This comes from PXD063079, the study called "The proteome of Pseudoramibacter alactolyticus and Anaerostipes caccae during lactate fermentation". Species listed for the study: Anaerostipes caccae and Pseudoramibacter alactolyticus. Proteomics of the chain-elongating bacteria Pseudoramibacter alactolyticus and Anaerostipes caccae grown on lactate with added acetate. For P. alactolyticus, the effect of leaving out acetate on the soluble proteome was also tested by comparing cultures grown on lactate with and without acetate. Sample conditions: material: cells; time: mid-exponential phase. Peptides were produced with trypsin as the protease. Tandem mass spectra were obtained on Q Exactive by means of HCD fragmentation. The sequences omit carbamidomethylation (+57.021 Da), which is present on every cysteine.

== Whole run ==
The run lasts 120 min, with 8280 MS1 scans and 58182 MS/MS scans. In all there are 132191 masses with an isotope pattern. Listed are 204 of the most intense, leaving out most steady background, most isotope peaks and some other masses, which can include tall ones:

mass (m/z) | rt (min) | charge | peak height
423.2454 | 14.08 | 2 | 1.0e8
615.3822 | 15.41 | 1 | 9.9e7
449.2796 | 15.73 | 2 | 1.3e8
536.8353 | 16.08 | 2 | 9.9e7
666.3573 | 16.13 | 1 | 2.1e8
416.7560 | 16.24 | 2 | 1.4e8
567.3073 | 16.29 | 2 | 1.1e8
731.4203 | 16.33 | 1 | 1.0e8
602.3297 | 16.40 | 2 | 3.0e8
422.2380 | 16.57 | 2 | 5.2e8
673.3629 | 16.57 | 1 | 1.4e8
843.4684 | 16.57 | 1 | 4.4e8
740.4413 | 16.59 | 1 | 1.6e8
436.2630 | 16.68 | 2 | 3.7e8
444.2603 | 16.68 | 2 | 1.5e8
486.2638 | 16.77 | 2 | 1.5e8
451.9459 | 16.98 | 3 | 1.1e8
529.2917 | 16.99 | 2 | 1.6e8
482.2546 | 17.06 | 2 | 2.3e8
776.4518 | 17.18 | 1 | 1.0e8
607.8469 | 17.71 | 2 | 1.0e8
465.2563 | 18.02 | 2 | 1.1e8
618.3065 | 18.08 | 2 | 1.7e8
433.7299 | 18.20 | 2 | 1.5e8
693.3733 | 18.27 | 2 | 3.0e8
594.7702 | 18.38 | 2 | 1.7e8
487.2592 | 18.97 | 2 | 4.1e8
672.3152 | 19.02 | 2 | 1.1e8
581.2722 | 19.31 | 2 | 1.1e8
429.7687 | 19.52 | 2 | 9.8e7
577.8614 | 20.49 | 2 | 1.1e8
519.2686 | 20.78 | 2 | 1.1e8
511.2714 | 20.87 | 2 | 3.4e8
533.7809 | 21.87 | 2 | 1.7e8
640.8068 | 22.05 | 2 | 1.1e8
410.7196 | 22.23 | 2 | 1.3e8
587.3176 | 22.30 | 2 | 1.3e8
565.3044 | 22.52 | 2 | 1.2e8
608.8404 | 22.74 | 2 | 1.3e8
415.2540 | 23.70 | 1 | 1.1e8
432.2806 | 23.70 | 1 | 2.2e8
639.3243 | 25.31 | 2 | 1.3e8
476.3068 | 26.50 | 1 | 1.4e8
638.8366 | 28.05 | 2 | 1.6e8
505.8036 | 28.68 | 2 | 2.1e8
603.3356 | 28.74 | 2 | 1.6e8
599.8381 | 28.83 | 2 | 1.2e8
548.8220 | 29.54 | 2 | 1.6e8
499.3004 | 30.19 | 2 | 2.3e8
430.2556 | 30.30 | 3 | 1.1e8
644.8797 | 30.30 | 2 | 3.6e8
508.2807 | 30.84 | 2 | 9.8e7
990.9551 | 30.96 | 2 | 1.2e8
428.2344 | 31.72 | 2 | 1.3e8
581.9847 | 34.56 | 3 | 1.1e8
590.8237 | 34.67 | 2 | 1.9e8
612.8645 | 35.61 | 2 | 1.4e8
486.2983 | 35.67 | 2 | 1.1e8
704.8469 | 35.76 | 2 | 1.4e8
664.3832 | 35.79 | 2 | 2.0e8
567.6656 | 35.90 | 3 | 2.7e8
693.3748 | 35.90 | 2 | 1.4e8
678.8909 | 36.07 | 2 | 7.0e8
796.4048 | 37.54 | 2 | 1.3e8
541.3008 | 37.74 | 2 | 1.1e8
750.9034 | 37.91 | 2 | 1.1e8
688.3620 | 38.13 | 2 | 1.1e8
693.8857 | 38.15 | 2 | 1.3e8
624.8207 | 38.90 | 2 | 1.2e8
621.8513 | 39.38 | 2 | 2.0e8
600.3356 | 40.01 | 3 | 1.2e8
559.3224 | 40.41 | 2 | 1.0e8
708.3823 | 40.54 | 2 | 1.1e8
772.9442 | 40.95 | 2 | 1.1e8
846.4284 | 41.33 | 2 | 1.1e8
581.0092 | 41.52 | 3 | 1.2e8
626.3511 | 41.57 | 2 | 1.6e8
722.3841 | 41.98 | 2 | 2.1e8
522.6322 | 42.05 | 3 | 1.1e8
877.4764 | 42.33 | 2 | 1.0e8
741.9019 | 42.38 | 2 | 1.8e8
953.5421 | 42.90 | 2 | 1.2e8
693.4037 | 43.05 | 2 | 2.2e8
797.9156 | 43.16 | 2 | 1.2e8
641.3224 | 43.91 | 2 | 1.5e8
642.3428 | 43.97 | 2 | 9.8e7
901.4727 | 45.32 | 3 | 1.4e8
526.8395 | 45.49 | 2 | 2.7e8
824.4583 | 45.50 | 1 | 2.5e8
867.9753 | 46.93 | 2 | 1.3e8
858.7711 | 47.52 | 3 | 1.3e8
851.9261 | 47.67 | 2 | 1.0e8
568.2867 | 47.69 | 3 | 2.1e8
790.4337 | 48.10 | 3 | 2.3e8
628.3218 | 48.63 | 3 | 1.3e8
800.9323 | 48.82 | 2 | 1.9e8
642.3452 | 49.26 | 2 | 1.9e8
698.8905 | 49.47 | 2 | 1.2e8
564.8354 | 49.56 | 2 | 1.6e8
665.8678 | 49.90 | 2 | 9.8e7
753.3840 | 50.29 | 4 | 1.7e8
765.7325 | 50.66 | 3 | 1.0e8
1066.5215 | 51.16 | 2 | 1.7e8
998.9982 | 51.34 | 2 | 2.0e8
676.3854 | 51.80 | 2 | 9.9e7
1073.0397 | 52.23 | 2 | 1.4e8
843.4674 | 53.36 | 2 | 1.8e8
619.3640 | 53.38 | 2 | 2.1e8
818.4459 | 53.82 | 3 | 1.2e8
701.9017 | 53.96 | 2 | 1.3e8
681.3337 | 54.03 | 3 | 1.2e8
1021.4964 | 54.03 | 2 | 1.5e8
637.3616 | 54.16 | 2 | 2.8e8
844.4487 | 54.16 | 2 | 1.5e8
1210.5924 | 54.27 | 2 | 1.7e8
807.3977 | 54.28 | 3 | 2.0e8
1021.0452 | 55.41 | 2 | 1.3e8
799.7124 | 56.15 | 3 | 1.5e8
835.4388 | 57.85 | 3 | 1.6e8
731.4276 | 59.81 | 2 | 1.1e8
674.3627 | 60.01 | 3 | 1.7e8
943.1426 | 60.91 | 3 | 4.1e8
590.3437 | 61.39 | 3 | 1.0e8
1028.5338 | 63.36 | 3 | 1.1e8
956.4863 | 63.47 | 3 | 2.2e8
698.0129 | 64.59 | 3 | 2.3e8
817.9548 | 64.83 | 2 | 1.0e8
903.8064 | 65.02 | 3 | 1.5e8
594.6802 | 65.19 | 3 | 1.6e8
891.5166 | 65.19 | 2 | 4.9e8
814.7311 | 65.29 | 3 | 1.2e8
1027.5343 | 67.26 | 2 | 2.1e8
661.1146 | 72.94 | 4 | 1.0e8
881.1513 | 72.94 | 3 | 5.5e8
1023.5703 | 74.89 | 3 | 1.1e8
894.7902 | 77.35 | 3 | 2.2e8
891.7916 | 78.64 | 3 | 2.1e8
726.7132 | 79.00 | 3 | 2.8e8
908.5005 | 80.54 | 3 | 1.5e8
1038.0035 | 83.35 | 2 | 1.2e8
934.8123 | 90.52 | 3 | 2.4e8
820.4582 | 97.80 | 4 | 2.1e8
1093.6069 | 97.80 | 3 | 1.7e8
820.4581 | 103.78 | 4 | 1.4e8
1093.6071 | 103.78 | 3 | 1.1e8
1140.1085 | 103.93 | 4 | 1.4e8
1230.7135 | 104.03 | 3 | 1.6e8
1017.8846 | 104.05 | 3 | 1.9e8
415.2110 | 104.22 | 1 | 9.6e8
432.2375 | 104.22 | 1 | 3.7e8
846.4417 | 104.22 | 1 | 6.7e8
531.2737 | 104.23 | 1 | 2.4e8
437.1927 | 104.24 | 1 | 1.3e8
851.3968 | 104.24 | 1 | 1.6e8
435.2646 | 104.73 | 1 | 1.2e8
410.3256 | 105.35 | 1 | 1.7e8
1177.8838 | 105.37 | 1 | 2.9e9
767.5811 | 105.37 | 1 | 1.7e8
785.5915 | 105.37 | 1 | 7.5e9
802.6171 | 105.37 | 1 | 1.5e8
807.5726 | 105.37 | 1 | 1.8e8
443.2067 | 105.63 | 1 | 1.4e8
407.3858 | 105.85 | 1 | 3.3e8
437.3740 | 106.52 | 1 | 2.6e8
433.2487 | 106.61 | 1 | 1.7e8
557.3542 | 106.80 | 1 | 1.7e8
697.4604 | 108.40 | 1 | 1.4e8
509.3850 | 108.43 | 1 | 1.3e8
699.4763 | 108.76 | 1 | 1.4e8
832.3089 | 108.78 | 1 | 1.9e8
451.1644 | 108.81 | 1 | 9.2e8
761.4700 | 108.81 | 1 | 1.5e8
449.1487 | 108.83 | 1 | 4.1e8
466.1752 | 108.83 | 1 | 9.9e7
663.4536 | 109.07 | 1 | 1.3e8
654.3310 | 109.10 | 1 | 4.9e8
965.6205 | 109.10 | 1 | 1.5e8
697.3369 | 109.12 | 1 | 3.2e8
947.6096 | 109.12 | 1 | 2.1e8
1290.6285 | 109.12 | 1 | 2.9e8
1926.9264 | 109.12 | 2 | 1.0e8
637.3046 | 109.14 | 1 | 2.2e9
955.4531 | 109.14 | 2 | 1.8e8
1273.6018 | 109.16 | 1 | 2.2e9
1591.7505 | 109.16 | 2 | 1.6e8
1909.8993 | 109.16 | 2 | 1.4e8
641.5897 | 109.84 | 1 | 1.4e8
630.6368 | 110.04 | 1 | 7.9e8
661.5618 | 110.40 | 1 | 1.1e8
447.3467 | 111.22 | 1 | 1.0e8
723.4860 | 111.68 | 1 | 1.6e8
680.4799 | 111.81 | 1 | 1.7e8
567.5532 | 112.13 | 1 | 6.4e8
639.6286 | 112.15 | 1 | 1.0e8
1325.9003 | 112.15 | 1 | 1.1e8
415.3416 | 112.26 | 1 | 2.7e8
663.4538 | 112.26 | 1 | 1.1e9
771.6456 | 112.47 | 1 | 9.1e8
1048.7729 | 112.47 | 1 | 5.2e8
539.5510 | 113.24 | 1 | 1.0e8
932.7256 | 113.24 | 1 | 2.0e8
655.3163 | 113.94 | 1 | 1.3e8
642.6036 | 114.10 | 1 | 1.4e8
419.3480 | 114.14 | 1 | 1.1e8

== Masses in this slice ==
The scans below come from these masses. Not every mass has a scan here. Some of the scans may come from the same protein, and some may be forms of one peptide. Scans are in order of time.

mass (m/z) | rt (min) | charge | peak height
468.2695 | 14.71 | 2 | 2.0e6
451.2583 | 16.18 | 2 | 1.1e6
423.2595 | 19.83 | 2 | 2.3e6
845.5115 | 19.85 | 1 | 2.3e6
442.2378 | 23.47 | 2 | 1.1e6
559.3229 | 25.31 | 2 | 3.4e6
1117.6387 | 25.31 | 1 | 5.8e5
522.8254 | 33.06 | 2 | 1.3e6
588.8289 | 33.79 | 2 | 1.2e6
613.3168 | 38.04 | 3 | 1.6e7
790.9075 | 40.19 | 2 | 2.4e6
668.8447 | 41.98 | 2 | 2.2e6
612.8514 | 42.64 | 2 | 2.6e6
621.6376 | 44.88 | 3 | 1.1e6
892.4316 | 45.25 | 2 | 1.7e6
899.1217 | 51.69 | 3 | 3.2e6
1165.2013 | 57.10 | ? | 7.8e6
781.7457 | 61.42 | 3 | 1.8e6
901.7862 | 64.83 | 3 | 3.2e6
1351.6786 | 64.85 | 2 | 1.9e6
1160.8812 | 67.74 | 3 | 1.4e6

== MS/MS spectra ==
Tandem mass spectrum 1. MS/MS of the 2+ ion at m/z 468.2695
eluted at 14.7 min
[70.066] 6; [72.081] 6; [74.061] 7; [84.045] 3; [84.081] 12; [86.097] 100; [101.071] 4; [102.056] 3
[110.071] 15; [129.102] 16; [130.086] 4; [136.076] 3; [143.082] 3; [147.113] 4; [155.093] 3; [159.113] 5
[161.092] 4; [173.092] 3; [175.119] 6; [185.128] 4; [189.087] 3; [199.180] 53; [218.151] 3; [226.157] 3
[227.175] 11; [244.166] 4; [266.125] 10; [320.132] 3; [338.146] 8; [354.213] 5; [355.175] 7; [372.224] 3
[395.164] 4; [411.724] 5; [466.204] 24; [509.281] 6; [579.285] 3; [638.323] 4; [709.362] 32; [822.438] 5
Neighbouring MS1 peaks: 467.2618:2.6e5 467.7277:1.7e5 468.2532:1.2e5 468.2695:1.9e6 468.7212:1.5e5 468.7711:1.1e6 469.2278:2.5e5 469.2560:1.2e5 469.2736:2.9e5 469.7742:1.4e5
Likeliest peptide: LIAEHQPK (confidence 99%)
Protein: Serine hydroxymethyltransferase (glyA, E6MI30)
Labelled peaks: 70.066 (immonium P); 84.045 (immonium E-H2O); 84.081 (immonium K-NH3); 86.097 (immonium L/I); 101.071 (immonium Q); 102.056 (immonium E); 110.071 (immonium H); 129.102 (y1-H2O); 130.086 (y1-NH3); 147.113 (y1); 185.128 (IA internal); 199.180 (a2); 226.157 (y2-H2O); 227.175 (b2); 244.166 (y2); 266.125 (HQ internal); 338.146 (AEH internal); 354.213 (y3-H2O); 372.224 (y3); 395.164 (EHQ internal); 411.724 (y7++); 466.204 (AEHQ internal); 509.281 (y4); 638.323 (y5); 709.362 (y6); 822.438 (y7)

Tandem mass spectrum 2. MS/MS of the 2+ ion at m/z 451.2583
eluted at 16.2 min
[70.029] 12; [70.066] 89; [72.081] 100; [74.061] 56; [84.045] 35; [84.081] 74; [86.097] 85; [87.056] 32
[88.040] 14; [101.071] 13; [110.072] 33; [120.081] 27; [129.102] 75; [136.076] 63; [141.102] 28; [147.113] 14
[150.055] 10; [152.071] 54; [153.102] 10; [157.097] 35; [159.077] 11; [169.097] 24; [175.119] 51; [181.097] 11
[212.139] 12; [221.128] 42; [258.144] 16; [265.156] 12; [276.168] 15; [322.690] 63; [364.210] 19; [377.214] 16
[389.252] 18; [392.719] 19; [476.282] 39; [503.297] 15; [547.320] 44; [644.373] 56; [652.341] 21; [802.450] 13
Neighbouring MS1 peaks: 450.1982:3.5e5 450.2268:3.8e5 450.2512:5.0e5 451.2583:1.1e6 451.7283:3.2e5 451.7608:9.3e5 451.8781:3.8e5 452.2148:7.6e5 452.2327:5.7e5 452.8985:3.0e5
Likeliest peptide: VGTPAVTTR (confidence 99%)
Protein: Serine hydroxymethyltransferase (glyA, E6MI30)
Labelled peaks: 70.066 (immonium P); 72.081 (immonium V); 74.061 (immonium T); 129.102 (a2); 141.102 (PA-CO internal); 157.097 (b2); 159.077 (GT internal); 169.097 (PA internal); 175.119 (y1); 258.144 (b3); 265.156 (y5-H2O++); 276.168 (y2); 322.690 (y6++); 364.210 (y7-H2O++); 377.214 (y3); 392.719 (y8-H2O++); 476.282 (y4); 547.320 (y5); 644.373 (y6)

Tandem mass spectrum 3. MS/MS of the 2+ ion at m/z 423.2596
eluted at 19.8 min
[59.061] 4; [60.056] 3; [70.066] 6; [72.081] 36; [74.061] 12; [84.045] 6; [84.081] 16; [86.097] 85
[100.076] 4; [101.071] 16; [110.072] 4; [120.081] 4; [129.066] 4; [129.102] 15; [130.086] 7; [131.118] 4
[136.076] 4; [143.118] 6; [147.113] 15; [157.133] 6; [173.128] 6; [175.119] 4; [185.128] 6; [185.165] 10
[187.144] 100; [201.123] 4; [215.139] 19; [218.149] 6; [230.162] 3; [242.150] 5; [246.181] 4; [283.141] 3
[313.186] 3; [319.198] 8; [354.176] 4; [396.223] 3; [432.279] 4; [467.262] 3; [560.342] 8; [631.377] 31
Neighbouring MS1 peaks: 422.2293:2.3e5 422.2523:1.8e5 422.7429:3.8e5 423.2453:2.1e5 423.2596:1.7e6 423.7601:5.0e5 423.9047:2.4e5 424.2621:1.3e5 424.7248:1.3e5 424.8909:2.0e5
Likeliest peptide: TLAGALTAK (confidence 99%)
Protein: Serine hydroxymethyltransferase (glyA, E6MI30)
Labelled peaks: 74.061 (a1); 84.081 (immonium K-NH3); 86.097 (immonium L/I); 101.071 (AG-CO internal); 129.066 (AG internal); 129.102 (y1-H2O); 130.086 (y1-NH3); 147.113 (y1); 157.133 (LA-CO internal); 185.128 (LA internal); 187.144 (a2); 201.123 (y2-NH3); 215.139 (b2); 218.149 (y2); 242.150 (LAG internal); 313.186 (LAGA internal); 319.198 (y3); 396.223 (b5-H2O); 432.279 (y4); 560.342 (y6); 631.377 (y7)

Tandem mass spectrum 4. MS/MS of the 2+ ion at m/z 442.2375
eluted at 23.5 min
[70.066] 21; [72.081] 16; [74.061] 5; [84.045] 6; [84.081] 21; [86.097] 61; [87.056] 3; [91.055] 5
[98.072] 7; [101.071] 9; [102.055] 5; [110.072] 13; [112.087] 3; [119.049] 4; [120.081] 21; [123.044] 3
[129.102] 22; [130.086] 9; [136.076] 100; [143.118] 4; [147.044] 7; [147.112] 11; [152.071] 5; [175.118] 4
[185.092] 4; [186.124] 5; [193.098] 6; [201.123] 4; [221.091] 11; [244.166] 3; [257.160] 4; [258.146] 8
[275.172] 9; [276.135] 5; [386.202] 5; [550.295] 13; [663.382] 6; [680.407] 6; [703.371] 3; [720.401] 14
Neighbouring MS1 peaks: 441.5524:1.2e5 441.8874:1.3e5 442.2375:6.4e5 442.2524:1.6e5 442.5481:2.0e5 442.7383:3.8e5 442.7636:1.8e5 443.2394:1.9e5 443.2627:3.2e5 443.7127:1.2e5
Likeliest peptide: YGLFQQK (confidence 90%)
Protein: Alpha-1,4 glucan phosphorylase (glgP, B0M9V7, Anaerostipes caccae)
Labelled peaks: 84.045 (immonium Q-NH3); 84.081 (immonium K-NH3); 86.097 (immonium L/I); 101.071 (immonium Q); 120.081 (immonium F); 129.102 (y1-H2O); 130.086 (y1-NH3); 136.076 (immonium Y); 147.112 (y1); 193.098 (a2); 221.091 (b2); 257.160 (y2-H2O); 258.146 (y2-NH3); 275.172 (y2); 276.135 (FQ internal); 386.202 (y3-NH3); 550.295 (y4); 663.382 (y5); 703.371 (y6-NH3); 720.401 (y6)

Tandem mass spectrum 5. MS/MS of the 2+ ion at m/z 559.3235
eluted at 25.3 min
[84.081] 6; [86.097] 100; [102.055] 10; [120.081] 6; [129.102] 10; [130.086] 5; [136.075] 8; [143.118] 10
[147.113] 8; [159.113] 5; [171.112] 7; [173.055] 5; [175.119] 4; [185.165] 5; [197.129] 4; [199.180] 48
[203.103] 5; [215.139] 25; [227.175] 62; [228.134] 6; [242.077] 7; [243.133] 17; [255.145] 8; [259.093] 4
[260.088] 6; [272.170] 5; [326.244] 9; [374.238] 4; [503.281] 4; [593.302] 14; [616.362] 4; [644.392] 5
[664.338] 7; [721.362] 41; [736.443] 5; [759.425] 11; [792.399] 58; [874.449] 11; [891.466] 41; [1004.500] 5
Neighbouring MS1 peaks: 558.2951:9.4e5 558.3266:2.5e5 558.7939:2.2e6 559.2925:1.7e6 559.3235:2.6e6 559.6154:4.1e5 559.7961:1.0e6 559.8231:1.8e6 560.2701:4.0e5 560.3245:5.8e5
Likeliest peptide: LLVAGASAYPR (confidence 99%)
Protein: Serine hydroxymethyltransferase (glyA, E6MI30)
Labelled peaks: 86.097 (immonium L/I); 136.075 (immonium Y); 143.118 (VA-CO internal); 171.112 (VA internal); 175.119 (y1); 199.180 (a2); 227.175 (b2); 228.134 (VAG internal); 255.145 (y2-NH3); 272.170 (y2); 326.244 (b3); 593.302 (y5); 664.338 (y6); 721.362 (y7); 792.399 (y8); 891.466 (y9)

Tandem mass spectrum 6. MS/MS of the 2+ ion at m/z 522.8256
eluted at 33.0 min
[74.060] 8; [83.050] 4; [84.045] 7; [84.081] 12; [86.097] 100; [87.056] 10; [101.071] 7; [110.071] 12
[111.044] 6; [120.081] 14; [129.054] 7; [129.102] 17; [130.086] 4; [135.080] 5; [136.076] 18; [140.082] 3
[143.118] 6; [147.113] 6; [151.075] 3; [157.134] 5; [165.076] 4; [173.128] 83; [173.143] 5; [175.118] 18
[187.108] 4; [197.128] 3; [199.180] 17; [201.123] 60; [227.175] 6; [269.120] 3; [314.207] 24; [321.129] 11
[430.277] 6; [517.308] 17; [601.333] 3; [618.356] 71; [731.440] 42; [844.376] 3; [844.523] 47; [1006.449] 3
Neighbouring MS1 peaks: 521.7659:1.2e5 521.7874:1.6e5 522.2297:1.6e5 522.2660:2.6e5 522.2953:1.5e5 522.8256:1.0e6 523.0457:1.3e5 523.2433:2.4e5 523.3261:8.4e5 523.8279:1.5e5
Likeliest peptide: SILITSAIAR (confidence 99%)
Protein: Capsular exopolysaccharide family (HMP0721_0695, E6MFB2)
Labelled peaks: 74.060 (immonium T); 86.097 (immonium L/I); 173.128 (a2); 175.118 (y1); 199.180 (IL-CO internal); 201.123 (b2); 227.175 (IL internal); 314.207 (b3); 430.277 (y4); 517.308 (y5); 601.333 (y6-NH3); 618.356 (y6); 731.440 (y7); 844.523 (y8)

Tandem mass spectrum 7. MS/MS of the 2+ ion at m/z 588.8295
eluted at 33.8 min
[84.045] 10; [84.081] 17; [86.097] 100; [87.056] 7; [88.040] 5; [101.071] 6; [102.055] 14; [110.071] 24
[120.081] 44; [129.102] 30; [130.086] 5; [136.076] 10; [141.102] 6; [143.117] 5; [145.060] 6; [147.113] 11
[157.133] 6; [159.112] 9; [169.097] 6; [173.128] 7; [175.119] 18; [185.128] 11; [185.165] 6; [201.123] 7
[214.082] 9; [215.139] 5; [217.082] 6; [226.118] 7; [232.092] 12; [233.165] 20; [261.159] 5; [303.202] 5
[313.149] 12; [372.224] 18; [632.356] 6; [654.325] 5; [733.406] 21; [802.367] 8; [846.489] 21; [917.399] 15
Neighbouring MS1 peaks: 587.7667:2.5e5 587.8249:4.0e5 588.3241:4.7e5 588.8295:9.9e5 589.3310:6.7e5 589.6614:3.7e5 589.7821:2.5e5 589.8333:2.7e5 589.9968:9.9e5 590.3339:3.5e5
Likeliest peptide: SGSVITDITGVK (confidence 99%)
Protein: Prephenate dehydrogenase (HMP0721_1714, E6MI09)
Labelled peaks: 84.081 (immonium K-NH3); 86.097 (immonium L/I); 88.040 (immonium D); 129.102 (y1-H2O); 130.086 (y1-NH3); 145.060 (b2); 147.113 (y1); 214.082 (b3-H2O); 232.092 (b3); 303.202 (y3); 313.149 (b4-H2O); 632.356 (y6); 733.406 (y7); 846.489 (y8)

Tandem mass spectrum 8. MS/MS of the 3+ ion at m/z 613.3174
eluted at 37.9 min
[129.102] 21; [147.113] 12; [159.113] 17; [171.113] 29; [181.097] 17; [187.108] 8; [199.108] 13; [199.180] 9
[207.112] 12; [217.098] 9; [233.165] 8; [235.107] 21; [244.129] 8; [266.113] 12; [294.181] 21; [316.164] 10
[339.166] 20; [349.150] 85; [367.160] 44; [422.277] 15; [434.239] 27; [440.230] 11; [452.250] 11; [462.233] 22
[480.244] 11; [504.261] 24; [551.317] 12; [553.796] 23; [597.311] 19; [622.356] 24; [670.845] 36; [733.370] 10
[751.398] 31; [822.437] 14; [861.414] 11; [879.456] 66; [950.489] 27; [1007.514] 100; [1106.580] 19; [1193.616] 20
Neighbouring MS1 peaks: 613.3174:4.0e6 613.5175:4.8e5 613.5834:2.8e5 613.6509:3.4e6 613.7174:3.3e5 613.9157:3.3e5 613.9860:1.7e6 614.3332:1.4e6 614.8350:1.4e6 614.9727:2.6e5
Likeliest peptide: no reliable match

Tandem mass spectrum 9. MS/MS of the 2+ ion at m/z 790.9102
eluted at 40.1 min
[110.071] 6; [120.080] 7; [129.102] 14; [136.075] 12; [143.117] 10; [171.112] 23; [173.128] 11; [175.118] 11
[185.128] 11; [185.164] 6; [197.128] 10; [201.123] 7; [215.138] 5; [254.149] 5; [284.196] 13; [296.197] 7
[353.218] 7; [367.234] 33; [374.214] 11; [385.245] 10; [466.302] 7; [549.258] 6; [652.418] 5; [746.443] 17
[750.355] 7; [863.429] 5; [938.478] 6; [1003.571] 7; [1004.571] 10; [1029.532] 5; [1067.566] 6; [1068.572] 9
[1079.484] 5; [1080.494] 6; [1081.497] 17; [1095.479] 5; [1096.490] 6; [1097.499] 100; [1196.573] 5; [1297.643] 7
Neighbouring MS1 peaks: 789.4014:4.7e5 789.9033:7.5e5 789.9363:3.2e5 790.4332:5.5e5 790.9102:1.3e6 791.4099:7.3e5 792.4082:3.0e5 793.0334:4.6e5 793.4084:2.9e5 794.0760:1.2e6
Likeliest peptide: no confident match

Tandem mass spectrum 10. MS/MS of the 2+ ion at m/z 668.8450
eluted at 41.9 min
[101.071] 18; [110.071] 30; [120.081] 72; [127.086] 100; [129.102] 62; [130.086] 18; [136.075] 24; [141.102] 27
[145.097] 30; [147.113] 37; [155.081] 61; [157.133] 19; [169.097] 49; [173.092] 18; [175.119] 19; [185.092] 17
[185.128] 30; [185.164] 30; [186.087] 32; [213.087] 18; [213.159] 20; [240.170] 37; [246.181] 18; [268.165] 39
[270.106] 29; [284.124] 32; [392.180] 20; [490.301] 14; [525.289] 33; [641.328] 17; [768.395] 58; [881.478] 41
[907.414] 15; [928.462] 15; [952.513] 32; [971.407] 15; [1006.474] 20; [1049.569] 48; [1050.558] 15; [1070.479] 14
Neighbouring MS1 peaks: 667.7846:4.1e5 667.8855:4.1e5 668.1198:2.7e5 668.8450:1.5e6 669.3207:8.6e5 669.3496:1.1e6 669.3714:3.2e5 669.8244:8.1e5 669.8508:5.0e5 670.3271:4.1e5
Likeliest peptide: ATDPAIYDLMVK (confidence 99%)
Protein: Serine hydroxymethyltransferase (glyA, E6MI30)
Labelled peaks: 129.102 (y1-H2O); 130.086 (y1-NH3); 136.075 (immonium Y); 145.097 (a2); 147.113 (y1); 155.081 (b2-H2O); 173.092 (b2); 246.181 (y2); 270.106 (b3-H2O); 284.124 (DPA internal); 392.180 (IYD internal); 490.301 (y4); 525.289 (y9++); 768.395 (y6); 881.478 (y7); 952.513 (y8); 1049.569 (y9)

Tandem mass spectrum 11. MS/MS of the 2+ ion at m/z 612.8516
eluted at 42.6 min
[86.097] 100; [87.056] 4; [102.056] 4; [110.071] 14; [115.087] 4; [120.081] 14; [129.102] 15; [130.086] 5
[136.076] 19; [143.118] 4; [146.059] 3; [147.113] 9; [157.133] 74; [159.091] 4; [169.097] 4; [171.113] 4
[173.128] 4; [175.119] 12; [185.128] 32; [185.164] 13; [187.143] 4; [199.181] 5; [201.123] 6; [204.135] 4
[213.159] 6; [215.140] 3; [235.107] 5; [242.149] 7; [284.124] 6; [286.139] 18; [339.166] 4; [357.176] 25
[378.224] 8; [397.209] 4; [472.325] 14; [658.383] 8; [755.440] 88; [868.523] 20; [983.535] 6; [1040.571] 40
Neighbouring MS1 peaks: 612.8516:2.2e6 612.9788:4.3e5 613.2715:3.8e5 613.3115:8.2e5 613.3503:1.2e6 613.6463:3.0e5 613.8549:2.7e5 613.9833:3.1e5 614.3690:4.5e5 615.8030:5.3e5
Likeliest peptide: AIGDLPADLIAR (confidence 99%)
Protein: CRISPR system Cms endoribonuclease Csm3 (csm3, E6MH32)
Labelled peaks: 86.097 (immonium L/I); 143.118 (IG-CO internal); 157.133 (a2); 169.097 (PA internal); 171.113 (IG internal); 175.119 (y1); 185.128 (b2); 242.149 (b3); 284.124 (PAD internal); 286.139 (IGD internal); 339.166 (b4-H2O); 357.176 (b4); 378.224 (y7++); 397.209 (DLPA internal); 472.325 (y4); 658.383 (y6); 755.440 (y7); 868.523 (y8); 1040.571 (y10)

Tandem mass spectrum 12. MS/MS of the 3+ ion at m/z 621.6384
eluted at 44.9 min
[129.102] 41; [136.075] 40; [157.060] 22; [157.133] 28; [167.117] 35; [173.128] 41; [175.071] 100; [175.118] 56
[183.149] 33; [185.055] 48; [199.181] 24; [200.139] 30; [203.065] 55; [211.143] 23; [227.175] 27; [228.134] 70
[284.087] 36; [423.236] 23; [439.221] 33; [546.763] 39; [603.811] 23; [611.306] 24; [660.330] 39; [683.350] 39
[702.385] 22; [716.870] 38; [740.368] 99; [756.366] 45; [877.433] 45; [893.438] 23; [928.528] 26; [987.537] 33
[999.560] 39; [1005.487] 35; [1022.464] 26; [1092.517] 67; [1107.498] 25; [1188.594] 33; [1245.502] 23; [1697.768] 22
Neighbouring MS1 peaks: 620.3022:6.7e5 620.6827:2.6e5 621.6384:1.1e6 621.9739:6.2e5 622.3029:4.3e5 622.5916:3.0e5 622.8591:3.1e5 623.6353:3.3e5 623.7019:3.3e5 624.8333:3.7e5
Likeliest peptide: none found

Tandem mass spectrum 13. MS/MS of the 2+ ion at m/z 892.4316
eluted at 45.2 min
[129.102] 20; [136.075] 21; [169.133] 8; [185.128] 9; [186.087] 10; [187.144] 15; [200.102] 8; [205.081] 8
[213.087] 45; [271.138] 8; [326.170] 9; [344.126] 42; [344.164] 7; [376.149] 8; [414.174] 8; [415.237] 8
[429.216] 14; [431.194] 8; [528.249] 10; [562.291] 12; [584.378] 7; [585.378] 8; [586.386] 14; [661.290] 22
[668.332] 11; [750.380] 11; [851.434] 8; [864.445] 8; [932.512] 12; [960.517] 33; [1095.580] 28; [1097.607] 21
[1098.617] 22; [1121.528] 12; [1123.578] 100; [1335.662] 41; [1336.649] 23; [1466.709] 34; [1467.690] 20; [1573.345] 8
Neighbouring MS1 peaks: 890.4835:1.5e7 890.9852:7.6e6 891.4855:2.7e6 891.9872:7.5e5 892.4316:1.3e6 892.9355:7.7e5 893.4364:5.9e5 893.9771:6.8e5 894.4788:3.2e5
Likeliest peptide: TLTDRYPLYPDMIAD (confidence 90%)
Protein: Serine hydroxymethyltransferase (glyA, E6MI30)
Labelled peaks: 136.075 (immonium Y); 185.128 (IA internal); 187.144 (a2); 205.081 (y2); 213.087 (PD internal); 344.126 (PDM internal); 376.149 (YPD internal); 431.194 (y4-H2O); 528.249 (PDMIA internal); 562.291 (b9++); 661.290 (y6); 668.332 (b11++); 750.380 (b6); 960.517 (b8); 1095.580 (a9); 1123.578 (b9); 1335.662 (b11); 1466.709 (b12)

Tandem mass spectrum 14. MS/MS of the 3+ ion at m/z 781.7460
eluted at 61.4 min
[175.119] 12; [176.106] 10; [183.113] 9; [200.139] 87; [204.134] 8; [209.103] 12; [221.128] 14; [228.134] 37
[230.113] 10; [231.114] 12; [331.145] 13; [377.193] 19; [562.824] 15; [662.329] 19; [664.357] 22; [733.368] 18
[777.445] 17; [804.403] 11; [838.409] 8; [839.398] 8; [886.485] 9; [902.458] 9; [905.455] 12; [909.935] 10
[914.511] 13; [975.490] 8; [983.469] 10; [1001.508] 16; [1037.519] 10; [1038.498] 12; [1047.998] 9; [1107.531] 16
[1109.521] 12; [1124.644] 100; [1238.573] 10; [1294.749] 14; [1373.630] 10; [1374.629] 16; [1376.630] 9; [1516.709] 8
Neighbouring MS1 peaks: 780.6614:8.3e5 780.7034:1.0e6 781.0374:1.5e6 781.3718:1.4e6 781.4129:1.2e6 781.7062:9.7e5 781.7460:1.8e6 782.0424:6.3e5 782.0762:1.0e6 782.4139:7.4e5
Likeliest peptide: NIIGCLDDFGIPLHLSTTVTR picked at isotope +1 (confidence 90%)
Protein: Pyridine nucleotide-disulfide oxidoreductase (HMP0721_0983, E6MG50)
Labelled peaks: 175.119 (y1); 200.139 (a2); 228.134 (b2); 331.145 (IGC internal); 562.824 (y10++); 664.357 (y6); 777.445 (y7); 914.511 (y8); 975.490 (b18-H2O++); 1001.508 (y18++); 1124.644 (y10); 1294.749 (y12)

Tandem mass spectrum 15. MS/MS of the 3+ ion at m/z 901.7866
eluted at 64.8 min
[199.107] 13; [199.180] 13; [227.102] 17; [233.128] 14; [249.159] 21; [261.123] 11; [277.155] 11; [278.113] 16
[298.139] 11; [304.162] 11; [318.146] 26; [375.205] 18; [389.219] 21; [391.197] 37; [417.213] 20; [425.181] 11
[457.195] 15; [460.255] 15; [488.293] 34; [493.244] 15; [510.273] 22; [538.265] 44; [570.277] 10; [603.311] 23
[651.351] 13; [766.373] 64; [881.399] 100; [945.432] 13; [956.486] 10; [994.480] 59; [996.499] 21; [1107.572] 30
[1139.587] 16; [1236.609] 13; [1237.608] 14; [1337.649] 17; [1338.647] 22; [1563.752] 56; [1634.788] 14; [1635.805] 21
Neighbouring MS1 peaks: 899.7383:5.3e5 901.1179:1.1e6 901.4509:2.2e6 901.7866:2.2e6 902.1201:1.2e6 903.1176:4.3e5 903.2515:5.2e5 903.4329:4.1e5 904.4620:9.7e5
Likeliest peptide: LYNFIPYGVAPETELIDYDAIER picked at isotope +2 (confidence 99%)
Protein: Serine hydroxymethyltransferase (glyA, E6MI30)
Labelled peaks: 199.107 (PE-CO internal); 227.102 (PE internal); 233.128 (PY-CO internal); 249.159 (a2); 261.123 (PY internal); 277.155 (b2); 278.113 (YN internal); 298.139 (APE internal); 304.162 (y2); 318.146 (PYG internal); 375.205 (NFI internal); 391.197 (b3); 417.213 (PYGV internal); 425.181 (YNF internal); 457.195 (PETE internal); 510.273 (a4); 538.265 (b4); 570.277 (PETEL internal); 603.311 (y5); 651.351 (b5); 766.373 (y6); 881.399 (y7); 994.480 (y8); 1107.572 (y9); 1236.609 (y10); 1237.608 (y10 isotope); 1337.649 (y11); 1338.647 (y11 isotope); 1563.752 (y13); 1634.788 (y14); 1635.805 (y14 isotope)

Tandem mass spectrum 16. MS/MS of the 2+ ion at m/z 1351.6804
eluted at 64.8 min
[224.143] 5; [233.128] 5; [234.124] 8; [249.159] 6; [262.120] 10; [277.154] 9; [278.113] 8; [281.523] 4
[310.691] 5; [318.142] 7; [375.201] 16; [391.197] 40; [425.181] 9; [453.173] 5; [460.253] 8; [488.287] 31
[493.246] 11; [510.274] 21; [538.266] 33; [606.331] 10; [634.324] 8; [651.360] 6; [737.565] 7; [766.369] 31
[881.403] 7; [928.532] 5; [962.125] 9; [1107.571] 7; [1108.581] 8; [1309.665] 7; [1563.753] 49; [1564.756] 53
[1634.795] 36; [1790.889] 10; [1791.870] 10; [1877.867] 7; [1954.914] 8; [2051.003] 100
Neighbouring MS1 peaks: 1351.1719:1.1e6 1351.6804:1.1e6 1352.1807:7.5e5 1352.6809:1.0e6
Likeliest peptide: LYNFIPYGVAPETELIDYDAIER picked at isotope +1 (confidence 98%)
Protein: Serine hydroxymethyltransferase (glyA, E6MI30)
Labelled peaks: 234.124 (NF-CO internal); 249.159 (a2); 262.120 (NF internal); 277.154 (b2); 278.113 (YN internal); 375.201 (NFI internal); 391.197 (b3); 425.181 (YNF internal); 488.287 (y4); 510.274 (a4); 538.266 (b4); 634.324 (b5-NH3); 651.360 (b5); 766.369 (y6); 881.403 (y7); 1107.571 (y9); 1108.581 (y9 isotope); 1563.753 (y13); 1564.756 (y13 isotope); 1634.795 (y14); 1790.889 (y16); 2051.003 (y18)

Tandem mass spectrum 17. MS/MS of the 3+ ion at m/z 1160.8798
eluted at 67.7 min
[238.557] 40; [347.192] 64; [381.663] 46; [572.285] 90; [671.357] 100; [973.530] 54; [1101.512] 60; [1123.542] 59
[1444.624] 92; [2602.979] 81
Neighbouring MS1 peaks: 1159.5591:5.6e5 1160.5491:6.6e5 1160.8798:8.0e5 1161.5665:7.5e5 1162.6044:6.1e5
Likeliest peptide: VGACLAVPDDQPGLSNWLAAGGYDWDQYIAEK picked at isotope +1 (confidence 55%)
Protein: Capsular exopolysaccharide family (HMP0721_0695, E6MFB2), if the peptide is right
Labelled peaks: 347.192 (y3); 572.285 (b6); 671.357 (b7); 1444.624 (y12)

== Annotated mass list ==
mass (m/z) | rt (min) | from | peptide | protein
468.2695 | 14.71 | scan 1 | LIAEHQPK | glyA
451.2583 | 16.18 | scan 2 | VGTPAVTTR | glyA
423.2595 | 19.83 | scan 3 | TLAGALTAK | glyA
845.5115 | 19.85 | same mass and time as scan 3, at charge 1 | TLAGALTAK | glyA
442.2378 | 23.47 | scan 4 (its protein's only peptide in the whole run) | YGLFQQK | glgP (rests on one peptide)
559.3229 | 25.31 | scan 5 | LLVAGASAYPR | glyA
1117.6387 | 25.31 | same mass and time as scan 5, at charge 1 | LLVAGASAYPR | glyA
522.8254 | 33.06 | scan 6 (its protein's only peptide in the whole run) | SILITSAIAR | Capsular exopolysaccharide family (E6MFB2) (rests on one peptide)
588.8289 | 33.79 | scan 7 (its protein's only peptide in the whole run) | SGSVITDITGVK | Prephenate dehydrogenase (E6MI09) (rests on one peptide)
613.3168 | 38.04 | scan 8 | unassigned | -
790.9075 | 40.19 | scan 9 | unassigned | -
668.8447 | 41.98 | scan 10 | ATDPAIYDLMVK | glyA
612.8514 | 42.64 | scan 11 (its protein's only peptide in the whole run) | AIGDLPADLIAR | csm3 (rests on one peptide)
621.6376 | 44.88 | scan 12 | unassigned | -
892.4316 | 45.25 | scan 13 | TLTDRYPLYPDMIAD | glyA
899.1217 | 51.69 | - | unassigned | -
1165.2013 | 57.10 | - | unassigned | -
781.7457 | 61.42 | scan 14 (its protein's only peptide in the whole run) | NIIGCLDDFGIPLHLSTTVTR picked at isotope +1 | Pyridine nucleotide-disulfide oxidoreductase (E6MG50) (rests on one peptide)
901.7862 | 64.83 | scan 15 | LYNFIPYGVAPETELIDYDAIER picked at isotope +2 | glyA
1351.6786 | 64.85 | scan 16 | LYNFIPYGVAPETELIDYDAIER picked at isotope +1 | glyA
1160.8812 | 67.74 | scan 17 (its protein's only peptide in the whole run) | VGACLAVPDDQPGLSNWLAAGGYDWDQYIAEK picked at isotope +1 (uncertain) | Capsular exopolysaccharide family (E6MFB2), if the peptide is right (rests on one peptide)

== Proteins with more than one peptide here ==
- Scans 1, 2, 3, 5, 10, 13, 15 and 16: 7 peptides of Serine hydroxymethyltransferase (glyA, E6MI30). These scans cover residues 8-19, 137-178, 293-301, 360-368 and 400-414 of its 414 residues.